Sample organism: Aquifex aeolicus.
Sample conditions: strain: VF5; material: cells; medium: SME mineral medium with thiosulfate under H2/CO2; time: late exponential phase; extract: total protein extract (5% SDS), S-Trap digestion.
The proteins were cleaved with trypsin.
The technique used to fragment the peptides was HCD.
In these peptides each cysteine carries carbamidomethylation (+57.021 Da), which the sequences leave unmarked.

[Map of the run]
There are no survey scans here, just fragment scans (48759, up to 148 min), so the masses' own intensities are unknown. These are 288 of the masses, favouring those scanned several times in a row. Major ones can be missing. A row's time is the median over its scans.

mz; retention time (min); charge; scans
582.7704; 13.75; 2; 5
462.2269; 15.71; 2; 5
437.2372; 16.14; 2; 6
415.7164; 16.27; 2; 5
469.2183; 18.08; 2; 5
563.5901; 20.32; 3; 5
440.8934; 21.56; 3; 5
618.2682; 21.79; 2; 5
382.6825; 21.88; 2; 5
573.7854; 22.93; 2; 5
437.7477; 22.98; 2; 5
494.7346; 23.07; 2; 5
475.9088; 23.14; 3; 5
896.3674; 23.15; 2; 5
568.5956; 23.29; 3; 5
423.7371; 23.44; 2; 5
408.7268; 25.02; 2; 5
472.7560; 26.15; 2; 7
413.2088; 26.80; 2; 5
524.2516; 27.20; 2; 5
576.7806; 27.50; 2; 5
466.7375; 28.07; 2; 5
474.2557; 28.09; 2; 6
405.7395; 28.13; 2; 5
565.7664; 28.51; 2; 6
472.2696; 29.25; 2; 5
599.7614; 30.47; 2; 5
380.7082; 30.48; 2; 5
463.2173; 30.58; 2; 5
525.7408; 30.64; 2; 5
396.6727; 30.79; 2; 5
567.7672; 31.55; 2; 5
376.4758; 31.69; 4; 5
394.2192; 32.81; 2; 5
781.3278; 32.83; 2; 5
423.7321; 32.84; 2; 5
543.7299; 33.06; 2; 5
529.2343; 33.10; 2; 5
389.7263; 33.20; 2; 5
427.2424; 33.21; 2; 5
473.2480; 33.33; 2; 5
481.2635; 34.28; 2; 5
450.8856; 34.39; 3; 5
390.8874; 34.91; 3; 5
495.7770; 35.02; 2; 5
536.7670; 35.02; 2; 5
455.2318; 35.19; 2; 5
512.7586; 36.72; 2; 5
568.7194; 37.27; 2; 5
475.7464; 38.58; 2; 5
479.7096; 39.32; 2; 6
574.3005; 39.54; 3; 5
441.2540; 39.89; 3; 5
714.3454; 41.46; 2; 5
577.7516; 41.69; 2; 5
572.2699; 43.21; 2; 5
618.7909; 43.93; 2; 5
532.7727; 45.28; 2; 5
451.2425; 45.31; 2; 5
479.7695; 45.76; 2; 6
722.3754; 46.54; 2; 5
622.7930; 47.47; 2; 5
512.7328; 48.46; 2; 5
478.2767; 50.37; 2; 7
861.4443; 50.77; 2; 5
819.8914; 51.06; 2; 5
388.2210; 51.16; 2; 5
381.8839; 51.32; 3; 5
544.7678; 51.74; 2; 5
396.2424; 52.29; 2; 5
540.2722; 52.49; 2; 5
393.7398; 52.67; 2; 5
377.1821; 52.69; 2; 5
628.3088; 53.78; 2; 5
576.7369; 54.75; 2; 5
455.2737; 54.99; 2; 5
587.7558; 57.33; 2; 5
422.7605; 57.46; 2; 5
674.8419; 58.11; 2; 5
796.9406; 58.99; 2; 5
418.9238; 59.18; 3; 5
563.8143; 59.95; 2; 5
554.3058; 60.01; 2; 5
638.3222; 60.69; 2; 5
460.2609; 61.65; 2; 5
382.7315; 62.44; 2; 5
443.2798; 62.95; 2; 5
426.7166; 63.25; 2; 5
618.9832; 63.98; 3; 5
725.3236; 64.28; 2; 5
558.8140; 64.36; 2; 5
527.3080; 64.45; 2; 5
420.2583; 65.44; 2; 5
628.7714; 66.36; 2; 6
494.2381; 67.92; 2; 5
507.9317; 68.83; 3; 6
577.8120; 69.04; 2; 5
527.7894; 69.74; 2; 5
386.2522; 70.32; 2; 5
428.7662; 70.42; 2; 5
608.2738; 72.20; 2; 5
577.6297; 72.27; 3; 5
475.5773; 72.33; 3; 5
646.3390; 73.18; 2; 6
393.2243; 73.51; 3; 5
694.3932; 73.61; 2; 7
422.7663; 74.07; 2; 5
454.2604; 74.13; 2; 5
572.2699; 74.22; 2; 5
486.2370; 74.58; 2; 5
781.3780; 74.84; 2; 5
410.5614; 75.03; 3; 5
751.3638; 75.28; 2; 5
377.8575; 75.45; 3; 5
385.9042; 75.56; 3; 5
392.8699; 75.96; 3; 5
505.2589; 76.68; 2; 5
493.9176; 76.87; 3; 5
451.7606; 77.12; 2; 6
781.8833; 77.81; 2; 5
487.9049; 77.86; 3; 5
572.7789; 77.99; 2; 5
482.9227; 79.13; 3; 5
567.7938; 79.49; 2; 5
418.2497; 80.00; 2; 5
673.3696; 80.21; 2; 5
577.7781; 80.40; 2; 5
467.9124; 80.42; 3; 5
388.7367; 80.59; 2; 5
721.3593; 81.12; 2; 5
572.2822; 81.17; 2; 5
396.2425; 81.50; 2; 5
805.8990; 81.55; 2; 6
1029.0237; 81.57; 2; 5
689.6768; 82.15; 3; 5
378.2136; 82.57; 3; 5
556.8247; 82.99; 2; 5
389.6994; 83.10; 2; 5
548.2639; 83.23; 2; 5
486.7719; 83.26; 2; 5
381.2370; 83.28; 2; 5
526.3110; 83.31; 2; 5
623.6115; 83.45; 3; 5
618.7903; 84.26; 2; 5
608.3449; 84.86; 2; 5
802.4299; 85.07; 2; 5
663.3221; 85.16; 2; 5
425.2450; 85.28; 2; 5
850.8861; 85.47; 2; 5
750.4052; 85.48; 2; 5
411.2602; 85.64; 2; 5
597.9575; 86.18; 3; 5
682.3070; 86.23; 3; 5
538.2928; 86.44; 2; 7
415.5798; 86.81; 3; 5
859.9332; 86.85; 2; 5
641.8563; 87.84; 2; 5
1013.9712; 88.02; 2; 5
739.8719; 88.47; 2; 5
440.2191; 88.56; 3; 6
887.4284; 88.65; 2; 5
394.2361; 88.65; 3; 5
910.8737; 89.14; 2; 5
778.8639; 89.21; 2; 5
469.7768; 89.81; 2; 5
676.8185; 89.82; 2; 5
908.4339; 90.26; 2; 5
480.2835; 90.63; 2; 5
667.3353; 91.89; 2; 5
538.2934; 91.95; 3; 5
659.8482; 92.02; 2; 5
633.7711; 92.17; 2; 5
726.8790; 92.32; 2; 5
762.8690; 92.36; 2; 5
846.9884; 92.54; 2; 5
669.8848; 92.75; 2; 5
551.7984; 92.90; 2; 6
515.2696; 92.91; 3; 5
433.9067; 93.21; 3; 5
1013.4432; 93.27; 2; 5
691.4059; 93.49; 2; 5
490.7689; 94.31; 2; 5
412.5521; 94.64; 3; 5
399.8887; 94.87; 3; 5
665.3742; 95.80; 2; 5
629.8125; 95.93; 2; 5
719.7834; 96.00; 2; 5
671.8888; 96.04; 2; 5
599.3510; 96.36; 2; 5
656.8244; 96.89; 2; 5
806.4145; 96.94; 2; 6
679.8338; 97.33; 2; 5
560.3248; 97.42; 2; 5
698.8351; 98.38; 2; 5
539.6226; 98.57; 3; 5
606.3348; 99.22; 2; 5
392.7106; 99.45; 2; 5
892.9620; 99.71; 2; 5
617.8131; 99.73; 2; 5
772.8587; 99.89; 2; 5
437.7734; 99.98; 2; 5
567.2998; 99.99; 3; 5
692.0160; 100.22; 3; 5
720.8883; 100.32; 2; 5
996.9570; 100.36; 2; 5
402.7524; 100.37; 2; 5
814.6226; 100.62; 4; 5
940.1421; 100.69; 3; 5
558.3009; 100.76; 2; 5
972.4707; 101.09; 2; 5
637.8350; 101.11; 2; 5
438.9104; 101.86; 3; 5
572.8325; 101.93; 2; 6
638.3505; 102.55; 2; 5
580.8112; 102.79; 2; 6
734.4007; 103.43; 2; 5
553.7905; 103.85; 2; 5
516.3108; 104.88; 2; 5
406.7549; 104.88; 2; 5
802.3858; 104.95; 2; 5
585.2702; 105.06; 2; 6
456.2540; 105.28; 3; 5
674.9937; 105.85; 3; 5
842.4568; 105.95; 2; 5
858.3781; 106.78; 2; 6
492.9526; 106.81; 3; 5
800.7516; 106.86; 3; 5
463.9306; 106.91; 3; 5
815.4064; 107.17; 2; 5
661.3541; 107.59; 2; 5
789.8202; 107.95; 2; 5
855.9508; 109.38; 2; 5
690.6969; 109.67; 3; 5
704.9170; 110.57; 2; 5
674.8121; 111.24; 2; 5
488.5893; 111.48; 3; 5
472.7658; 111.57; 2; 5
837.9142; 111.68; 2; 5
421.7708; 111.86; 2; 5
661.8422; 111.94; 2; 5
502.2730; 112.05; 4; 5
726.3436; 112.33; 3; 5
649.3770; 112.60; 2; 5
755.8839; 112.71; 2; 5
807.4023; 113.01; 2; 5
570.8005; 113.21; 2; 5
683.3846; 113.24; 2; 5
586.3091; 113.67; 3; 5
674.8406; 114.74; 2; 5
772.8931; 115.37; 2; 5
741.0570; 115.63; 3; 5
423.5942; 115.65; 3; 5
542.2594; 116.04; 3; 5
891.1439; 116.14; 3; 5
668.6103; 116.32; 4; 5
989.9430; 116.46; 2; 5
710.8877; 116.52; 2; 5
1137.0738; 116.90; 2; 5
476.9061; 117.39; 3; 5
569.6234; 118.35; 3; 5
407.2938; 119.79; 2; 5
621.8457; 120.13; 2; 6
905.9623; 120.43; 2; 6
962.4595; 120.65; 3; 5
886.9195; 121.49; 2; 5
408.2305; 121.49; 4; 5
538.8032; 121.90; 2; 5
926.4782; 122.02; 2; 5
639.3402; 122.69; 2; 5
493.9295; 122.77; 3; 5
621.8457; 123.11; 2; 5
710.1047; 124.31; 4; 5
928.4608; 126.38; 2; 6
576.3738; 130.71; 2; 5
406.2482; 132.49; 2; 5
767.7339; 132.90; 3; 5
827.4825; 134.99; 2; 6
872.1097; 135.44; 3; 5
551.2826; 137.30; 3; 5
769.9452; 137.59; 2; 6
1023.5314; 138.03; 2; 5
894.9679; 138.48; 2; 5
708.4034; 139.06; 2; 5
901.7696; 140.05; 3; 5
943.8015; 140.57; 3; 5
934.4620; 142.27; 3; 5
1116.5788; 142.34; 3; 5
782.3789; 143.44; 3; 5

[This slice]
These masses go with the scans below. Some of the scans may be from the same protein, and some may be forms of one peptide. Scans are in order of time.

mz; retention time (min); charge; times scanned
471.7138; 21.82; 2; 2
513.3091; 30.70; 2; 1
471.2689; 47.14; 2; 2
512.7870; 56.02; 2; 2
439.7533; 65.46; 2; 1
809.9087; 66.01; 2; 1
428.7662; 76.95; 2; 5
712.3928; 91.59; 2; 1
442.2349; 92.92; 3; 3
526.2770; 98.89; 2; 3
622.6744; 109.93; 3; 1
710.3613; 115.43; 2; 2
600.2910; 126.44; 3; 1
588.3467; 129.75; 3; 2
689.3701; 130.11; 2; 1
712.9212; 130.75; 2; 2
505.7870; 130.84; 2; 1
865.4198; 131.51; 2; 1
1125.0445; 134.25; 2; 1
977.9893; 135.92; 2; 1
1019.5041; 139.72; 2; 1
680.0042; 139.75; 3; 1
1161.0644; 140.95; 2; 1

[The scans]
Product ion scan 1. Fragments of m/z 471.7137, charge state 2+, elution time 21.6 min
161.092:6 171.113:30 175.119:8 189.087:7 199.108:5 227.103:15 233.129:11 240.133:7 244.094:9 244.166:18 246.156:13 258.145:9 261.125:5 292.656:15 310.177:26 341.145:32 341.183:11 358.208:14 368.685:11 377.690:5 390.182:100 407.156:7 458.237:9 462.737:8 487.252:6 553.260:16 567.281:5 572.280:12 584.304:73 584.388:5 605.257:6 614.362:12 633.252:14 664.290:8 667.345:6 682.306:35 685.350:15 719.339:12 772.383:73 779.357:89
Proposed peptide: YPENEYK [99%]
Peak labels:
310.18	y2 +YK
553.26	y4 +NE
682.31	y5 +E
779.36	y6 +P
390.18	y6 2+
261.13	b2 +YP
633.25	b5 +ENE
664.29	y5-H2O
233.13	a2
605.26	a5
341.15	int PEN
407.16	int NEY
Probable co-eluting peptide: GISTPENPK (2+), giving b2 171.11, y2 244.17, b3 258.15, y3 358.21, y4 487.25, y5 584.30, y6 685.35, y7 772.38

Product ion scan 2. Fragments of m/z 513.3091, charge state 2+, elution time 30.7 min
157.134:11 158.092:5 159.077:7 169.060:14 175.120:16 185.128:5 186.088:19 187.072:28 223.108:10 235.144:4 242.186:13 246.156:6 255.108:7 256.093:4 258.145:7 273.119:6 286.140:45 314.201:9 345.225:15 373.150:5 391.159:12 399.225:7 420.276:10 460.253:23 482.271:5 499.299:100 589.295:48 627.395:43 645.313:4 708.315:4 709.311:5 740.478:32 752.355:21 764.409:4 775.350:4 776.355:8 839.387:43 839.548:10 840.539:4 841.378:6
Proposed peptide: GEVLKPINR [99%]
Peak labels:
175.12	y1 +R
499.30	y4 +PIN
627.40	y5 +K
314.20	y5 2+
740.48	y6 +L
839.55	y7 +V
420.28	y7 2+
187.07	b2 +GE
286.14	b3 +V
399.23	b4 +L
158.09	y1-NH3
482.27	y4-NH3
169.06	b2-H2O
159.08	a2
258.15	a3
242.19	int LK
Probable co-eluting peptide: ANSYEDVAR (2+), giving b2 186.09, y2 246.16, b3 273.12, y3 345.23, y4 460.25, y5 589.30, y6 752.36, y7 839.39

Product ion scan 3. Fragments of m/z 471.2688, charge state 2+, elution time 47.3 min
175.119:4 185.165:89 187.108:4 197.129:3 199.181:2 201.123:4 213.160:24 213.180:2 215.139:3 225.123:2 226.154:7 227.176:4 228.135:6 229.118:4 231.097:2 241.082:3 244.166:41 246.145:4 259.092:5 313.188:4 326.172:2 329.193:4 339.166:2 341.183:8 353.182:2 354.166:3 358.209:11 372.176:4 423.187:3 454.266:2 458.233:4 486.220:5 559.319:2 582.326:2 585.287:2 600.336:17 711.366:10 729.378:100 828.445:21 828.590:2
Proposed peptide: LVEELNPK [99%]
Peak labels:
244.17	y2 +PK
358.21	y3 +N
600.34	y5 +EL
729.38	y6 +E
828.45	y7 +V
213.16	b2 +LV
226.15	y2-H2O
341.18	y3-NH3
454.27	y4-NH3
582.33	y5-H2O
711.37	y6-H2O
185.17	a2
201.12	int VE-CO
228.14	int LN
229.12	int VE
231.10	int EE-CO
241.08	int EE-H2O
259.09	int EE
354.17	int EEL-H2O
372.18	int EEL
486.22	int EELN

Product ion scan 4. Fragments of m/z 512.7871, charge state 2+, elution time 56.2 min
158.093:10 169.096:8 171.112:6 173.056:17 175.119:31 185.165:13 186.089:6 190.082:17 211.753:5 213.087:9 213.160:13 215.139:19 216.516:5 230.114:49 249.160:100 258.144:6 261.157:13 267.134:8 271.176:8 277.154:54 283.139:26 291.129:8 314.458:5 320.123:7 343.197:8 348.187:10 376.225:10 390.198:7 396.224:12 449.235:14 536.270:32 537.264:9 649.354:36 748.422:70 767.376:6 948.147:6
Proposed peptide: YLVLSTSNK [99%]
Peak labels:
261.16	y2 +NK
348.19	y3 +S
449.24	y4 +T
536.27	y5 +S
649.35	y6 +L
748.42	y7 +V
277.15	b2 +YL
376.23	b3 +V
249.16	a2
185.17	int LV-CO
213.16	int LV

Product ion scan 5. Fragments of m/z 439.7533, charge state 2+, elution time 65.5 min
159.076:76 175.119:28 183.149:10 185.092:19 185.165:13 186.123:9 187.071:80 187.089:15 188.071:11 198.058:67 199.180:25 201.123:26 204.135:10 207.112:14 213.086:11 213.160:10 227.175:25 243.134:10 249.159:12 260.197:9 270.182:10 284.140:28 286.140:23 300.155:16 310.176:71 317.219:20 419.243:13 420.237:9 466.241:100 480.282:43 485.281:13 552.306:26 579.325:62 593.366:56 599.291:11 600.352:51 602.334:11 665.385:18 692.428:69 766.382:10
Proposed peptide: GEVLGIYK [98%]
Peak labels:
310.18	y2 +YK
480.28	y4 +GI
593.37	y5 +L
692.43	y6 +V
187.07	b2 +GE
286.14	b3 +V
159.08	a2
270.18	int VLG

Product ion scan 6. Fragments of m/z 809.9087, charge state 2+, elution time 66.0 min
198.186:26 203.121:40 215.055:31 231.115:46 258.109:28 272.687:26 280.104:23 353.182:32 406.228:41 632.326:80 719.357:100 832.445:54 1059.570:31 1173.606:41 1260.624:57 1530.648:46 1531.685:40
Proposed peptide: VMQSNGGLISPETASK [99%]
Peak labels:
406.23	y4
632.33	y6 +PE
719.36	y7 +S
832.45	y8 +I
1059.57	y11 +GGL
1173.61	y12 +N
1260.62	y13 +S
231.12	b2 +VM
203.12	a2

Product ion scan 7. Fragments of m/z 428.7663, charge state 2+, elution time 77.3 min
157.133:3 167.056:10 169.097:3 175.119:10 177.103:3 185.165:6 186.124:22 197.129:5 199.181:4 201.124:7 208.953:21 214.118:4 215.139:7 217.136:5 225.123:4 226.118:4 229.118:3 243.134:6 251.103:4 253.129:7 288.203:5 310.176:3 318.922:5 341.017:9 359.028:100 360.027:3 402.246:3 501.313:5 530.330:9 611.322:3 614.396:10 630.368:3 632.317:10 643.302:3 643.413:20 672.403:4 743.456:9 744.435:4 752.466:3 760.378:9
Proposed peptide: IEIVNLR [90%]
Peak labels:
175.12	y1 +R
288.20	y2 +L
402.25	y3 +N
501.31	y4 +V
614.40	y5 +I
243.13	b2 +IE
225.12	b2-H2O
215.14	a2

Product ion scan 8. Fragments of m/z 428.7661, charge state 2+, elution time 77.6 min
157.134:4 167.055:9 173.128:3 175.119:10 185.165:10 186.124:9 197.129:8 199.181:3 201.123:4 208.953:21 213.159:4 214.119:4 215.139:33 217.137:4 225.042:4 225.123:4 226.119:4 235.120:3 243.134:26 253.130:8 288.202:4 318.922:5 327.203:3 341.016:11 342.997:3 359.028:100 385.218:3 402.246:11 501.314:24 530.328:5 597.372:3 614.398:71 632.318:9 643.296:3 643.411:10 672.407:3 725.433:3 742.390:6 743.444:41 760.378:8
The same precursor as scan 7 and at about the same time. Recurring here: that scan's b2, y1, y2, y3, y4 and y5.
Proposed peptide: IEIVNLR [99%]
Peak labels:
175.12	y1 +R
288.20	y2 +L
402.25	y3 +N
501.31	y4 +V
614.40	y5 +I
743.44	y6 +E
243.13	b2 +IE
385.22	y3-NH3
597.37	y5-NH3
725.43	y6-H2O
225.12	b2-H2O
215.14	a2
185.17	int IV-CO
186.12	int VN-CO
213.16	int IV
214.12	int VN
327.20	int IVN

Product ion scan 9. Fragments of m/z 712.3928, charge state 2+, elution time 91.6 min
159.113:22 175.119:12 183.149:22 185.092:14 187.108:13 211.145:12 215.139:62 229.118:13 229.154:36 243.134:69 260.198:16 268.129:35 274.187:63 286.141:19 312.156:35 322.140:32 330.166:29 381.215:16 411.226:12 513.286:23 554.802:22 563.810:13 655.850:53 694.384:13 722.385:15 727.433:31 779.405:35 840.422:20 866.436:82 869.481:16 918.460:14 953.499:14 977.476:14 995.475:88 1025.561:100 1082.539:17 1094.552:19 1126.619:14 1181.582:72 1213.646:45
Proposed peptide: IPSTPSNPAEAVLK [90%]
Peak labels:
260.20	y2 +LK
727.43	y7
1025.56	y10 +PSN
513.29	y10 2+
1126.62	y11 +T
563.81	y11 2+
1213.65	y12 +S
655.85	y13 2+ +P
211.15	b2 +IP
554.80	y11-H2O 2+
381.22	b4-H2O
183.15	a2
268.13	int PST-H2O
286.14	int PST
Probable co-eluting peptide: LESVESGSFVDVR (2+), giving y1 175.12, b2 243.13, y2 274.19, b3 330.17, y6 722.39, y7 779.41, y8 866.44, y9 995.48, y10 1094.55, y11 1181.58

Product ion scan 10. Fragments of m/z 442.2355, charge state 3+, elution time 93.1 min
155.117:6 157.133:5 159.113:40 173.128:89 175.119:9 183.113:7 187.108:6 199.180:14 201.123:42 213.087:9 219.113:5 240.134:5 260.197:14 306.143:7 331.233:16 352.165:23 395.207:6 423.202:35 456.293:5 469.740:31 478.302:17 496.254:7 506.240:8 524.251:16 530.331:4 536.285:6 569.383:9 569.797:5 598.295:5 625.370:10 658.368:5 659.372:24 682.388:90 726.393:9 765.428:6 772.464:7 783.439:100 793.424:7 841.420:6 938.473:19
Proposed peptide: SVSLPDKEFFR [99%]
Peak labels:
175.12	y1 +R
598.30	y4 +EFF
726.39	y5 +K
841.42	y6 +D
938.47	y7 +P
469.74	y7 2+
569.80	y9 2+ +SL
187.11	b2 +SV
159.11	a2
Probable co-eluting peptide: VTGFFAIK (2+), giving b2 201.12, y2 260.20, y3 331.23, y4 478.30, y5 625.37, y6 682.39, y7 783.44

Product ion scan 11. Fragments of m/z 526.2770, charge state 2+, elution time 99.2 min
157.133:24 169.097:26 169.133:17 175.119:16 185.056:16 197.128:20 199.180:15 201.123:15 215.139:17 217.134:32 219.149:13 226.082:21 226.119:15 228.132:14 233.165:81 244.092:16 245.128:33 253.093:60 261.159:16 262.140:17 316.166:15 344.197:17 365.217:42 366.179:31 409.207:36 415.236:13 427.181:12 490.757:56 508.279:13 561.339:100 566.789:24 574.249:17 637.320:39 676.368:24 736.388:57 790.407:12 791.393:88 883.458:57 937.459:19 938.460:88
Proposed peptide: APFVEVFDK [99%]
Peak labels:
262.14	y2 +DK
409.21	y3 +F
508.28	y4 +V
637.32	y5 +E
736.39	y6 +V
883.46	y7 +F
490.76	y8 2+ +P
169.10	b2 +AP
316.17	b3 +F
415.24	b4 +V
790.41	b7 +EVF
344.20	int PFV

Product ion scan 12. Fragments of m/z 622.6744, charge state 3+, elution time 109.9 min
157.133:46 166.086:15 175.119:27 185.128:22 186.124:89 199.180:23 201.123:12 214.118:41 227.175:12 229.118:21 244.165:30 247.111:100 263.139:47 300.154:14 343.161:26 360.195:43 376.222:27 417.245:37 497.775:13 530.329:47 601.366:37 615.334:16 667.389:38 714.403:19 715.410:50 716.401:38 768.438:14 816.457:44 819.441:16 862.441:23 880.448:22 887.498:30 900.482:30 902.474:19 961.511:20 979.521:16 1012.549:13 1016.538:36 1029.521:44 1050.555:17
Proposed peptide: ALDVVHGSTVATNALLER [99%]
Peak labels:
175.12	y1 +R
417.25	y3 +LE
530.33	y4 +L
601.37	y5 +A
715.41	y6 +N
816.46	y7 +T
887.50	y8 +A
185.13	b2 +AL
300.15	b3 +D
880.45	b9
979.52	b10 +V
1050.56	b11 +A
862.44	b9-H2O
961.51	b10-H2O
157.13	a2

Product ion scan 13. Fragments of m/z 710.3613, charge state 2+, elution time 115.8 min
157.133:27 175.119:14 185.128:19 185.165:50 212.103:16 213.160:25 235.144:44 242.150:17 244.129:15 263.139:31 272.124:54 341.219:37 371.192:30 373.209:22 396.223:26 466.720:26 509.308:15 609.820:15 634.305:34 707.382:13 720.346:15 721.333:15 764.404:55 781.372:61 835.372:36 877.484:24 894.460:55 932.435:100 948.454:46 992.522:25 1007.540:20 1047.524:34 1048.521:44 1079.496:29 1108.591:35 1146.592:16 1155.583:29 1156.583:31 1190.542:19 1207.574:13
Proposed peptide: VIQFPFGEEPEK [90%]
Peak labels:
373.21	y3 +PEK
835.37	y7
932.44	y8 +P
466.72	y8 2+
1079.50	y9 +F
1207.57	y10 +Q
213.16	b2 +VI
341.22	b3 +Q
1047.52	b9
1190.54	y10-NH3
185.17	a2
1048.52	b9 isotope
Probable co-eluting peptide: AIQTLIFSAEEAK (2+), giving b2 185.13, y6 634.31, y7 781.37, y8 894.46, y9 1007.54, y10 1108.59

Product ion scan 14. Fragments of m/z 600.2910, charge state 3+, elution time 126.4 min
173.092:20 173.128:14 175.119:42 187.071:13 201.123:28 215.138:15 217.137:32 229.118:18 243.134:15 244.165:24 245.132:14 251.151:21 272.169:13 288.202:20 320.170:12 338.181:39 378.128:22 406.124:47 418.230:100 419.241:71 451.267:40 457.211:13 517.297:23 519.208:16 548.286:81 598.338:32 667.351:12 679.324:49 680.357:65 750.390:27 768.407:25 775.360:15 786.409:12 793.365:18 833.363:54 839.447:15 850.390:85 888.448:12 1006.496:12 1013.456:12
Proposed peptide: SLHLFSTYGNMEMIR [99%]
Peak labels:
175.12	y1 +R
288.20	y2 +I
419.24	y3 +M
548.29	y4 +E
679.32	y5 +M
793.37	y6 +N
850.39	y7 +G
1013.46	y8 +Y
201.12	b2 +SL
338.18	b3 +H
451.27	b4 +L
598.34	b5 +F
786.41	b7 +ST
1006.50	b9 +YG
775.36	y6-H2O
833.36	y7-NH3
320.17	b3-H2O
667.35	b6-H2O
768.41	b7-H2O
173.13	a2
217.14	int MI-CO
245.13	int MI
251.15	int LH

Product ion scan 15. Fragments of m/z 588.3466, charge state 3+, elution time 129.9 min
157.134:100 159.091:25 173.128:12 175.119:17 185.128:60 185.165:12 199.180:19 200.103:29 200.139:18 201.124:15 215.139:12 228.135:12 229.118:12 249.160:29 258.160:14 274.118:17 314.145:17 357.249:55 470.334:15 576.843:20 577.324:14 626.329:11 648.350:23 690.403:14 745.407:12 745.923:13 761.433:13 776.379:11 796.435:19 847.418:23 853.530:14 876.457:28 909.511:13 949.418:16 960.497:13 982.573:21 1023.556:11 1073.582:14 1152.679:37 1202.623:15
Proposed peptide: ALAQNLGIEFHVIPIK [90%]
Peak labels:
357.25	y3 +PIK
470.33	y4 +I
853.53	y7 +FHV
982.57	y8 +E
1152.68	y10 +GI
576.84	y10 2+
690.40	y12 2+ +NL
185.13	b2 +AL
745.92	y13-NH3 2+
157.13	a2
200.10	int AQ
200.14	int NL-CO
228.14	int NL
314.15	int AQN

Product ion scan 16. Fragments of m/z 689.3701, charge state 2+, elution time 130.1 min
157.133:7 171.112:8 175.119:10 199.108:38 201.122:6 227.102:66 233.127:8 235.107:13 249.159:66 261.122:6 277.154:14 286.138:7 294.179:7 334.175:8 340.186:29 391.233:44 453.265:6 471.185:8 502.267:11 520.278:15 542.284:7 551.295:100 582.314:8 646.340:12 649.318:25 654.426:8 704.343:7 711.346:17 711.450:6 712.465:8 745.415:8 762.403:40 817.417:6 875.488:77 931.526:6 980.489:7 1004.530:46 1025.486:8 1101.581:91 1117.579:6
Proposed peptide: LYPELLEEPFK [99%]
Peak labels:
294.18	y2 +FK
391.23	y3 +P
520.28	y4 +E
649.32	y5 +E
762.40	y6 +L
875.49	y7 +L
1004.53	y8 +E
1101.58	y9 +P
551.30	y9 2+
277.15	b2 +LY
502.27	y4-H2O
542.28	y9-H2O 2+
249.16	a2
199.11	int PE-CO
227.10	int PE
233.13	int YP-CO
261.12	int YP
340.19	int PEL
582.31	int PELLE

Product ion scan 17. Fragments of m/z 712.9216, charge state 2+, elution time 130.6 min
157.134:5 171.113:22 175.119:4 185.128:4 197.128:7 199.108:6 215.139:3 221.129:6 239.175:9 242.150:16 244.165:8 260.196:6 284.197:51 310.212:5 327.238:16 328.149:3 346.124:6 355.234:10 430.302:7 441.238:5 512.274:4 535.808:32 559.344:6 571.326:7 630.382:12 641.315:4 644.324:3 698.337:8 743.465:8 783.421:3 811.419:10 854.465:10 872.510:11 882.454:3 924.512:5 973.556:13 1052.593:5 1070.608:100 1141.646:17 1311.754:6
Proposed peptide: IGLAPTELAEGIIK [99%]
Peak labels:
260.20	y2 +IK
430.30	y4 +GI
559.34	y5 +E
630.38	y6 +A
743.47	y7 +L
872.51	y8 +E
973.56	y9 +T
1070.61	y10 +P
535.81	y10 2+
1141.65	y11 +A
571.33	y11 2+
1311.75	y13 +GL
171.11	b2 +IG
284.20	b3 +L
355.23	b4 +A
1052.59	y10-H2O
327.24	a4
157.13	int LA-CO
185.13	int LA
199.11	int PT
242.15	int GLA
328.15	int PTE
512.27	int PTELA
641.32	int PTELAE

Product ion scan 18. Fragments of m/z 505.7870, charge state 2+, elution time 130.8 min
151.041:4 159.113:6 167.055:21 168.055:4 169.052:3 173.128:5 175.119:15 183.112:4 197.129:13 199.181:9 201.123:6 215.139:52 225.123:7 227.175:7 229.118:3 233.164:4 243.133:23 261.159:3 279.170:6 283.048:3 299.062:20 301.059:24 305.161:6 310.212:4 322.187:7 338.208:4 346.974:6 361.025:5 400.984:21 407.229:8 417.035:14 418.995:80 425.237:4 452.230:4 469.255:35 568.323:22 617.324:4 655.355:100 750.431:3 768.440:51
Proposed peptide: ELISVFFR [99%]
Peak labels:
175.12	y1 +R
322.19	y2 +F
469.26	y3 +F
568.32	y4 +V
655.36	y5 +S
768.44	y6 +I
243.13	b2 +EL
305.16	y2-NH3
452.23	y3-NH3
750.43	y6-H2O
225.12	b2-H2O
338.21	b3-H2O
425.24	b4-H2O
215.14	a2
173.13	int IS-CO
183.11	int IS-H2O
199.18	int LI-CO
201.12	int IS
227.18	int LI

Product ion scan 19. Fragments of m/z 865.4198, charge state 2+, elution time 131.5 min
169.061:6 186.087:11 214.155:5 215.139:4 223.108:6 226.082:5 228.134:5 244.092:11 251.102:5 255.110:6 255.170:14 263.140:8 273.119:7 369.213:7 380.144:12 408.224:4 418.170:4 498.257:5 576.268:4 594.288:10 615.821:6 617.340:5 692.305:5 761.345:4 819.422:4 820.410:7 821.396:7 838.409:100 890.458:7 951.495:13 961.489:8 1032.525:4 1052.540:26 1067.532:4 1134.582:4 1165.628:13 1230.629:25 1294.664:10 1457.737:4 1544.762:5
Proposed peptide: GQSYEITIPFGENFK [90%]
Peak labels:
408.22	y3 +NFK
594.29	y5 +GE
838.41	y7 +PF
951.50	y8 +I
1052.54	y9 +T
1165.63	y10 +I
1294.66	y11 +E
1457.74	y12 +Y
1544.76	y13 +S
186.09	b2 +GQ
273.12	b3 +S
169.06	b2-NH3
255.11	b3-H2O
418.17	b4-H2O
761.35	b7-H2O
215.14	int IT
223.11	int SY-CO
226.08	int EN-H2O
244.09	int EN
251.10	int SY
380.14	int SYE
692.31	int PFGENF

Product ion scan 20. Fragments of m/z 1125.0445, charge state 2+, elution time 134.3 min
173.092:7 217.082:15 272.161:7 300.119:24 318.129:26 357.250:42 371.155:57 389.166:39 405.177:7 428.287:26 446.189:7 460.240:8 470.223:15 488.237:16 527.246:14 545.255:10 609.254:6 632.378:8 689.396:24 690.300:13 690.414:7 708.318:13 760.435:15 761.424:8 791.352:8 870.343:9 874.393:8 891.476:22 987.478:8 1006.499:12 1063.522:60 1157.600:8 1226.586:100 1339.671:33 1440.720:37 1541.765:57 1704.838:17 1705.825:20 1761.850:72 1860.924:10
Proposed peptide: SETAVGYTTIYGDMAGGFAPIK [99%]
Peak labels:
357.25	y3 +PIK
428.29	y4 +A
632.38	y6 +GF
689.40	y7 +G
760.44	y8 +A
891.48	y9 +M
1006.50	y10 +D
1063.52	y11 +G
1226.59	y12 +Y
1339.67	y13 +I
1440.72	y14 +T
1541.77	y15 +T
1704.84	y16 +Y
1761.85	y17 +G
1860.92	y18 +V
217.08	b2 +SE
318.13	b3 +T
389.17	b4 +A
488.24	b5 +V
545.26	b6 +G
708.32	b7 +Y
300.12	b3-H2O
371.16	b4-H2O
470.22	b5-H2O
527.25	b6-H2O
791.35	b8-H2O
460.24	a5
173.09	int TA
272.16	int TAV

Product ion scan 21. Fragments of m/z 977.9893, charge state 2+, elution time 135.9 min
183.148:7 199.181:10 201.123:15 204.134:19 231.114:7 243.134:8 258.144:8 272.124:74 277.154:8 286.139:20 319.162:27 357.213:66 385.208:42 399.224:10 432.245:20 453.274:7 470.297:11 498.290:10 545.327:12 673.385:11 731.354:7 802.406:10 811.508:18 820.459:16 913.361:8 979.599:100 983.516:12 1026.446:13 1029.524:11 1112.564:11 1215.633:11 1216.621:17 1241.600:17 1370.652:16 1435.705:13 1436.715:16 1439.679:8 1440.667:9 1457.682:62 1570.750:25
Proposed peptide: VGDIISEEEYFQIIDGK [99%]
Peak labels:
204.13	y2 +GK
319.16	y3 +D
432.25	y4 +I
545.33	y5 +I
673.39	y6 +Q
820.46	y7 +F
983.52	y8 +Y
1112.56	y9 +E
1241.60	y10 +E
1370.65	y11 +E
1457.68	y12 +S
1570.75	y13 +I
272.12	b3 +VGD
385.21	b4 +I
498.29	b5 +I
1439.68	y12-H2O
1440.67	y12-NH3
357.21	a4
470.30	a5
201.12	int IS
286.14	int GDI
399.22	int GDII

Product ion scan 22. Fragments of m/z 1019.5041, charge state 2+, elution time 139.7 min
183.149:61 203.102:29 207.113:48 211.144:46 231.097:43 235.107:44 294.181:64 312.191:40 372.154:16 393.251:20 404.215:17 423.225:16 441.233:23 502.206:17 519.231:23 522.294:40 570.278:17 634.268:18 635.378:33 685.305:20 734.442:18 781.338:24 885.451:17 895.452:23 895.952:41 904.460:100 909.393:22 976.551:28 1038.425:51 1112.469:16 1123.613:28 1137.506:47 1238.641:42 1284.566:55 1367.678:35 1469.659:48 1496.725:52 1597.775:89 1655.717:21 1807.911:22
Proposed peptide: TEPLTEEDFNQVIEVFK [99%]
Peak labels:
294.18	y2 +FK
393.25	y3 +V
522.29	y4 +E
635.38	y5 +I
734.44	y6 +V
976.55	y8 +NQ
1123.61	y9 +F
1238.64	y10 +D
1367.68	y11 +E
1496.73	y12 +E
1597.78	y13 +T
1807.91	y15 +PL
904.46	y15 2+
231.10	b2 +TE
441.23	b4 +PL
895.45	y15-H2O 2+
895.95	y15-NH3 2+
423.23	b4-H2O
203.10	a2
183.15	int PL-CO
211.14	int PL
312.19	int PLT
570.28	int PLTEE
685.31	int PLTEED

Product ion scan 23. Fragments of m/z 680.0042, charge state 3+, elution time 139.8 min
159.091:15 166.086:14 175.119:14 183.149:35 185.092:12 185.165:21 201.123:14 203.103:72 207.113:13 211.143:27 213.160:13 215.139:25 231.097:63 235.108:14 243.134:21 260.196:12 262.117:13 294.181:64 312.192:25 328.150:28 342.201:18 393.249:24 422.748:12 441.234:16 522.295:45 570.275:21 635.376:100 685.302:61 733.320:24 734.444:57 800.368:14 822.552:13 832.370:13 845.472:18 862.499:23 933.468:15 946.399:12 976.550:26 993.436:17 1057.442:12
The same neutral mass as scan 22, in a different charge state and at about the same time. The peaks in common include that scan's b2, b4, y2, y3, y4, y5, y6 and y8.
Proposed peptide: TEPLTEEDFNQVIEVFK [99%]
Peak labels:
294.18	y2 +FK
393.25	y3 +V
522.30	y4 +E
635.38	y5 +I
734.44	y6 +V
862.50	y7 +Q
976.55	y8 +N
231.10	b2 +TE
328.15	b3 +P
441.23	b4 +L
800.37	b7 +TEE
845.47	y7-NH3
422.75	y7-H2O 2+
203.10	a2
183.15	int PL-CO
185.17	int VI-CO
211.14	int PL
213.16	int VI
215.14	int LT
243.13	int IE
262.12	int FN
312.19	int PLT
342.20	int VIE
570.28	int PLTEE
685.30	int PLTEED

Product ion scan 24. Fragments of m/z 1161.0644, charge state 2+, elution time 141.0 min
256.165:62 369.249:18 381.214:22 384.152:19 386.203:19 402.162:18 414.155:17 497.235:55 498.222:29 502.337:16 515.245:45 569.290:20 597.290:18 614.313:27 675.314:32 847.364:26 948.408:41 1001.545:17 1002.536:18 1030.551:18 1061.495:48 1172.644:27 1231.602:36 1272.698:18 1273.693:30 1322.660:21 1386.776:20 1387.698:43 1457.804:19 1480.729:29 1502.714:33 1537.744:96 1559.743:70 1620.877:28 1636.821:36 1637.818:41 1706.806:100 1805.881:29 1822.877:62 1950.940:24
Proposed peptide: ESANLVFGN(deam)GVAVLTGDYMYAK isolated at M+1 [90%]
Peak labels:
381.21	y3 +YAK
675.31	y5 +YM
847.36	y7 +GD
948.41	y8 +T
1061.50	y9 +L
1231.60	y11 +AV
1387.70	y13 +GV
1502.71	y14 +N(deam)
1559.74	y15 +G
1706.81	y16 +F
1805.88	y17 +V
402.16	b4
515.25	b5 +L
614.31	b6 +V
384.15	b4-H2O
497.24	b5-H2O
498.22	b5-NH3
597.29	b6-NH3
386.20	int SANL

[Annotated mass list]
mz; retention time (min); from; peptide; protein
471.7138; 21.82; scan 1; YPENEYK; ispB
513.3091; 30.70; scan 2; GEVLKPINR; hyuA
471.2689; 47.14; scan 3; LVEELNPK; ispB
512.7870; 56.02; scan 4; YLVLSTSNK; nadE
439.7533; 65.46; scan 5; GEVLGIYK; nadE
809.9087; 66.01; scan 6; VMQSNGGLISPETASK; hyuA
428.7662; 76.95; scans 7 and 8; IEIVNLR; hyuA
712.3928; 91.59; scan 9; IPSTPSNPAEAVLK; hyuA
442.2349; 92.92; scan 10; SVSLPDKEFFR; nadE
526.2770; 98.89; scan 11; APFVEVFDK; Glycoside hydrolase family 57 N-terminal domain-containing protein (O66934)
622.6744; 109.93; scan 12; ALDVVHGSTVATNALLER; hyuA
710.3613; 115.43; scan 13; VIQFPFGEEPEK; aq_1356
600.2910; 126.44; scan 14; SLHLFSTYGNMEMIR; ispB
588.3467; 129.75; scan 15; ALAQNLGIEFHVIPIK; nadE
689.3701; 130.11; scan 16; LYPELLEEPFK; hyuA
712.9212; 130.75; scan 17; IGLAPTELAEGIIK; hyuA
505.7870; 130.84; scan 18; ELISVFFR; Glycoside hydrolase family 57 N-terminal domain-containing protein (O66934)
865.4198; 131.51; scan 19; GQSYEITIPFGENFK; hyuA
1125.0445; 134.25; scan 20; SETAVGYTTIYGDMAGGFAPIK; nadE
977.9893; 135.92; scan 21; VGDIISEEEYFQIIDGK; ispB
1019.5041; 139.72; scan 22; TEPLTEEDFNQVIEVFK; aq_1356
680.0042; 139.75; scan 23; TEPLTEEDFNQVIEVFK; aq_1356
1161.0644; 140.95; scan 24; ESANLVFGN(deam)GVAVLTGDYMYAK isolated at M+1; ispB

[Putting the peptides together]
- Scans 1, 3, 14, 21 and 24: 5 peptides of Octoprenyl-diphosphate synthase (ispB, O67044). These scans cover residues 11-18, 87-123, 143-159 and 283-289 of its 304 residues.
- Scans 2, 6, 7, 8, 9, 12, 16, 17 and 19: 8 peptides of N-methylhydantoinase A (hyuA, O66925). These scans cover residues 29-42, 52-69, 124-132, 227-242, 376-386, 392-405, 530-544 and 564-570 of its 660 residues.
- Scans 4, 5, 10, 15 and 20: 5 peptides of Glutamine-dependent NAD(+) synthetase (nadE, O67091). These scans cover residues 101-108, 270-280, 359-374 and 418-448 of its 567 residues.
- Scans 11 and 18: 2 peptides of Glycoside hydrolase family 57 N-terminal domain-containing protein (aq_720, O66934). These scans cover residues 299-306 and 458-466 of its 477 residues.
- Scans 13, 22 and 23: 2 peptides of Uncharacterized protein aq_1356 (aq_1356, O67369). These scans cover residues 4-15 and 23-39 of its 144 residues.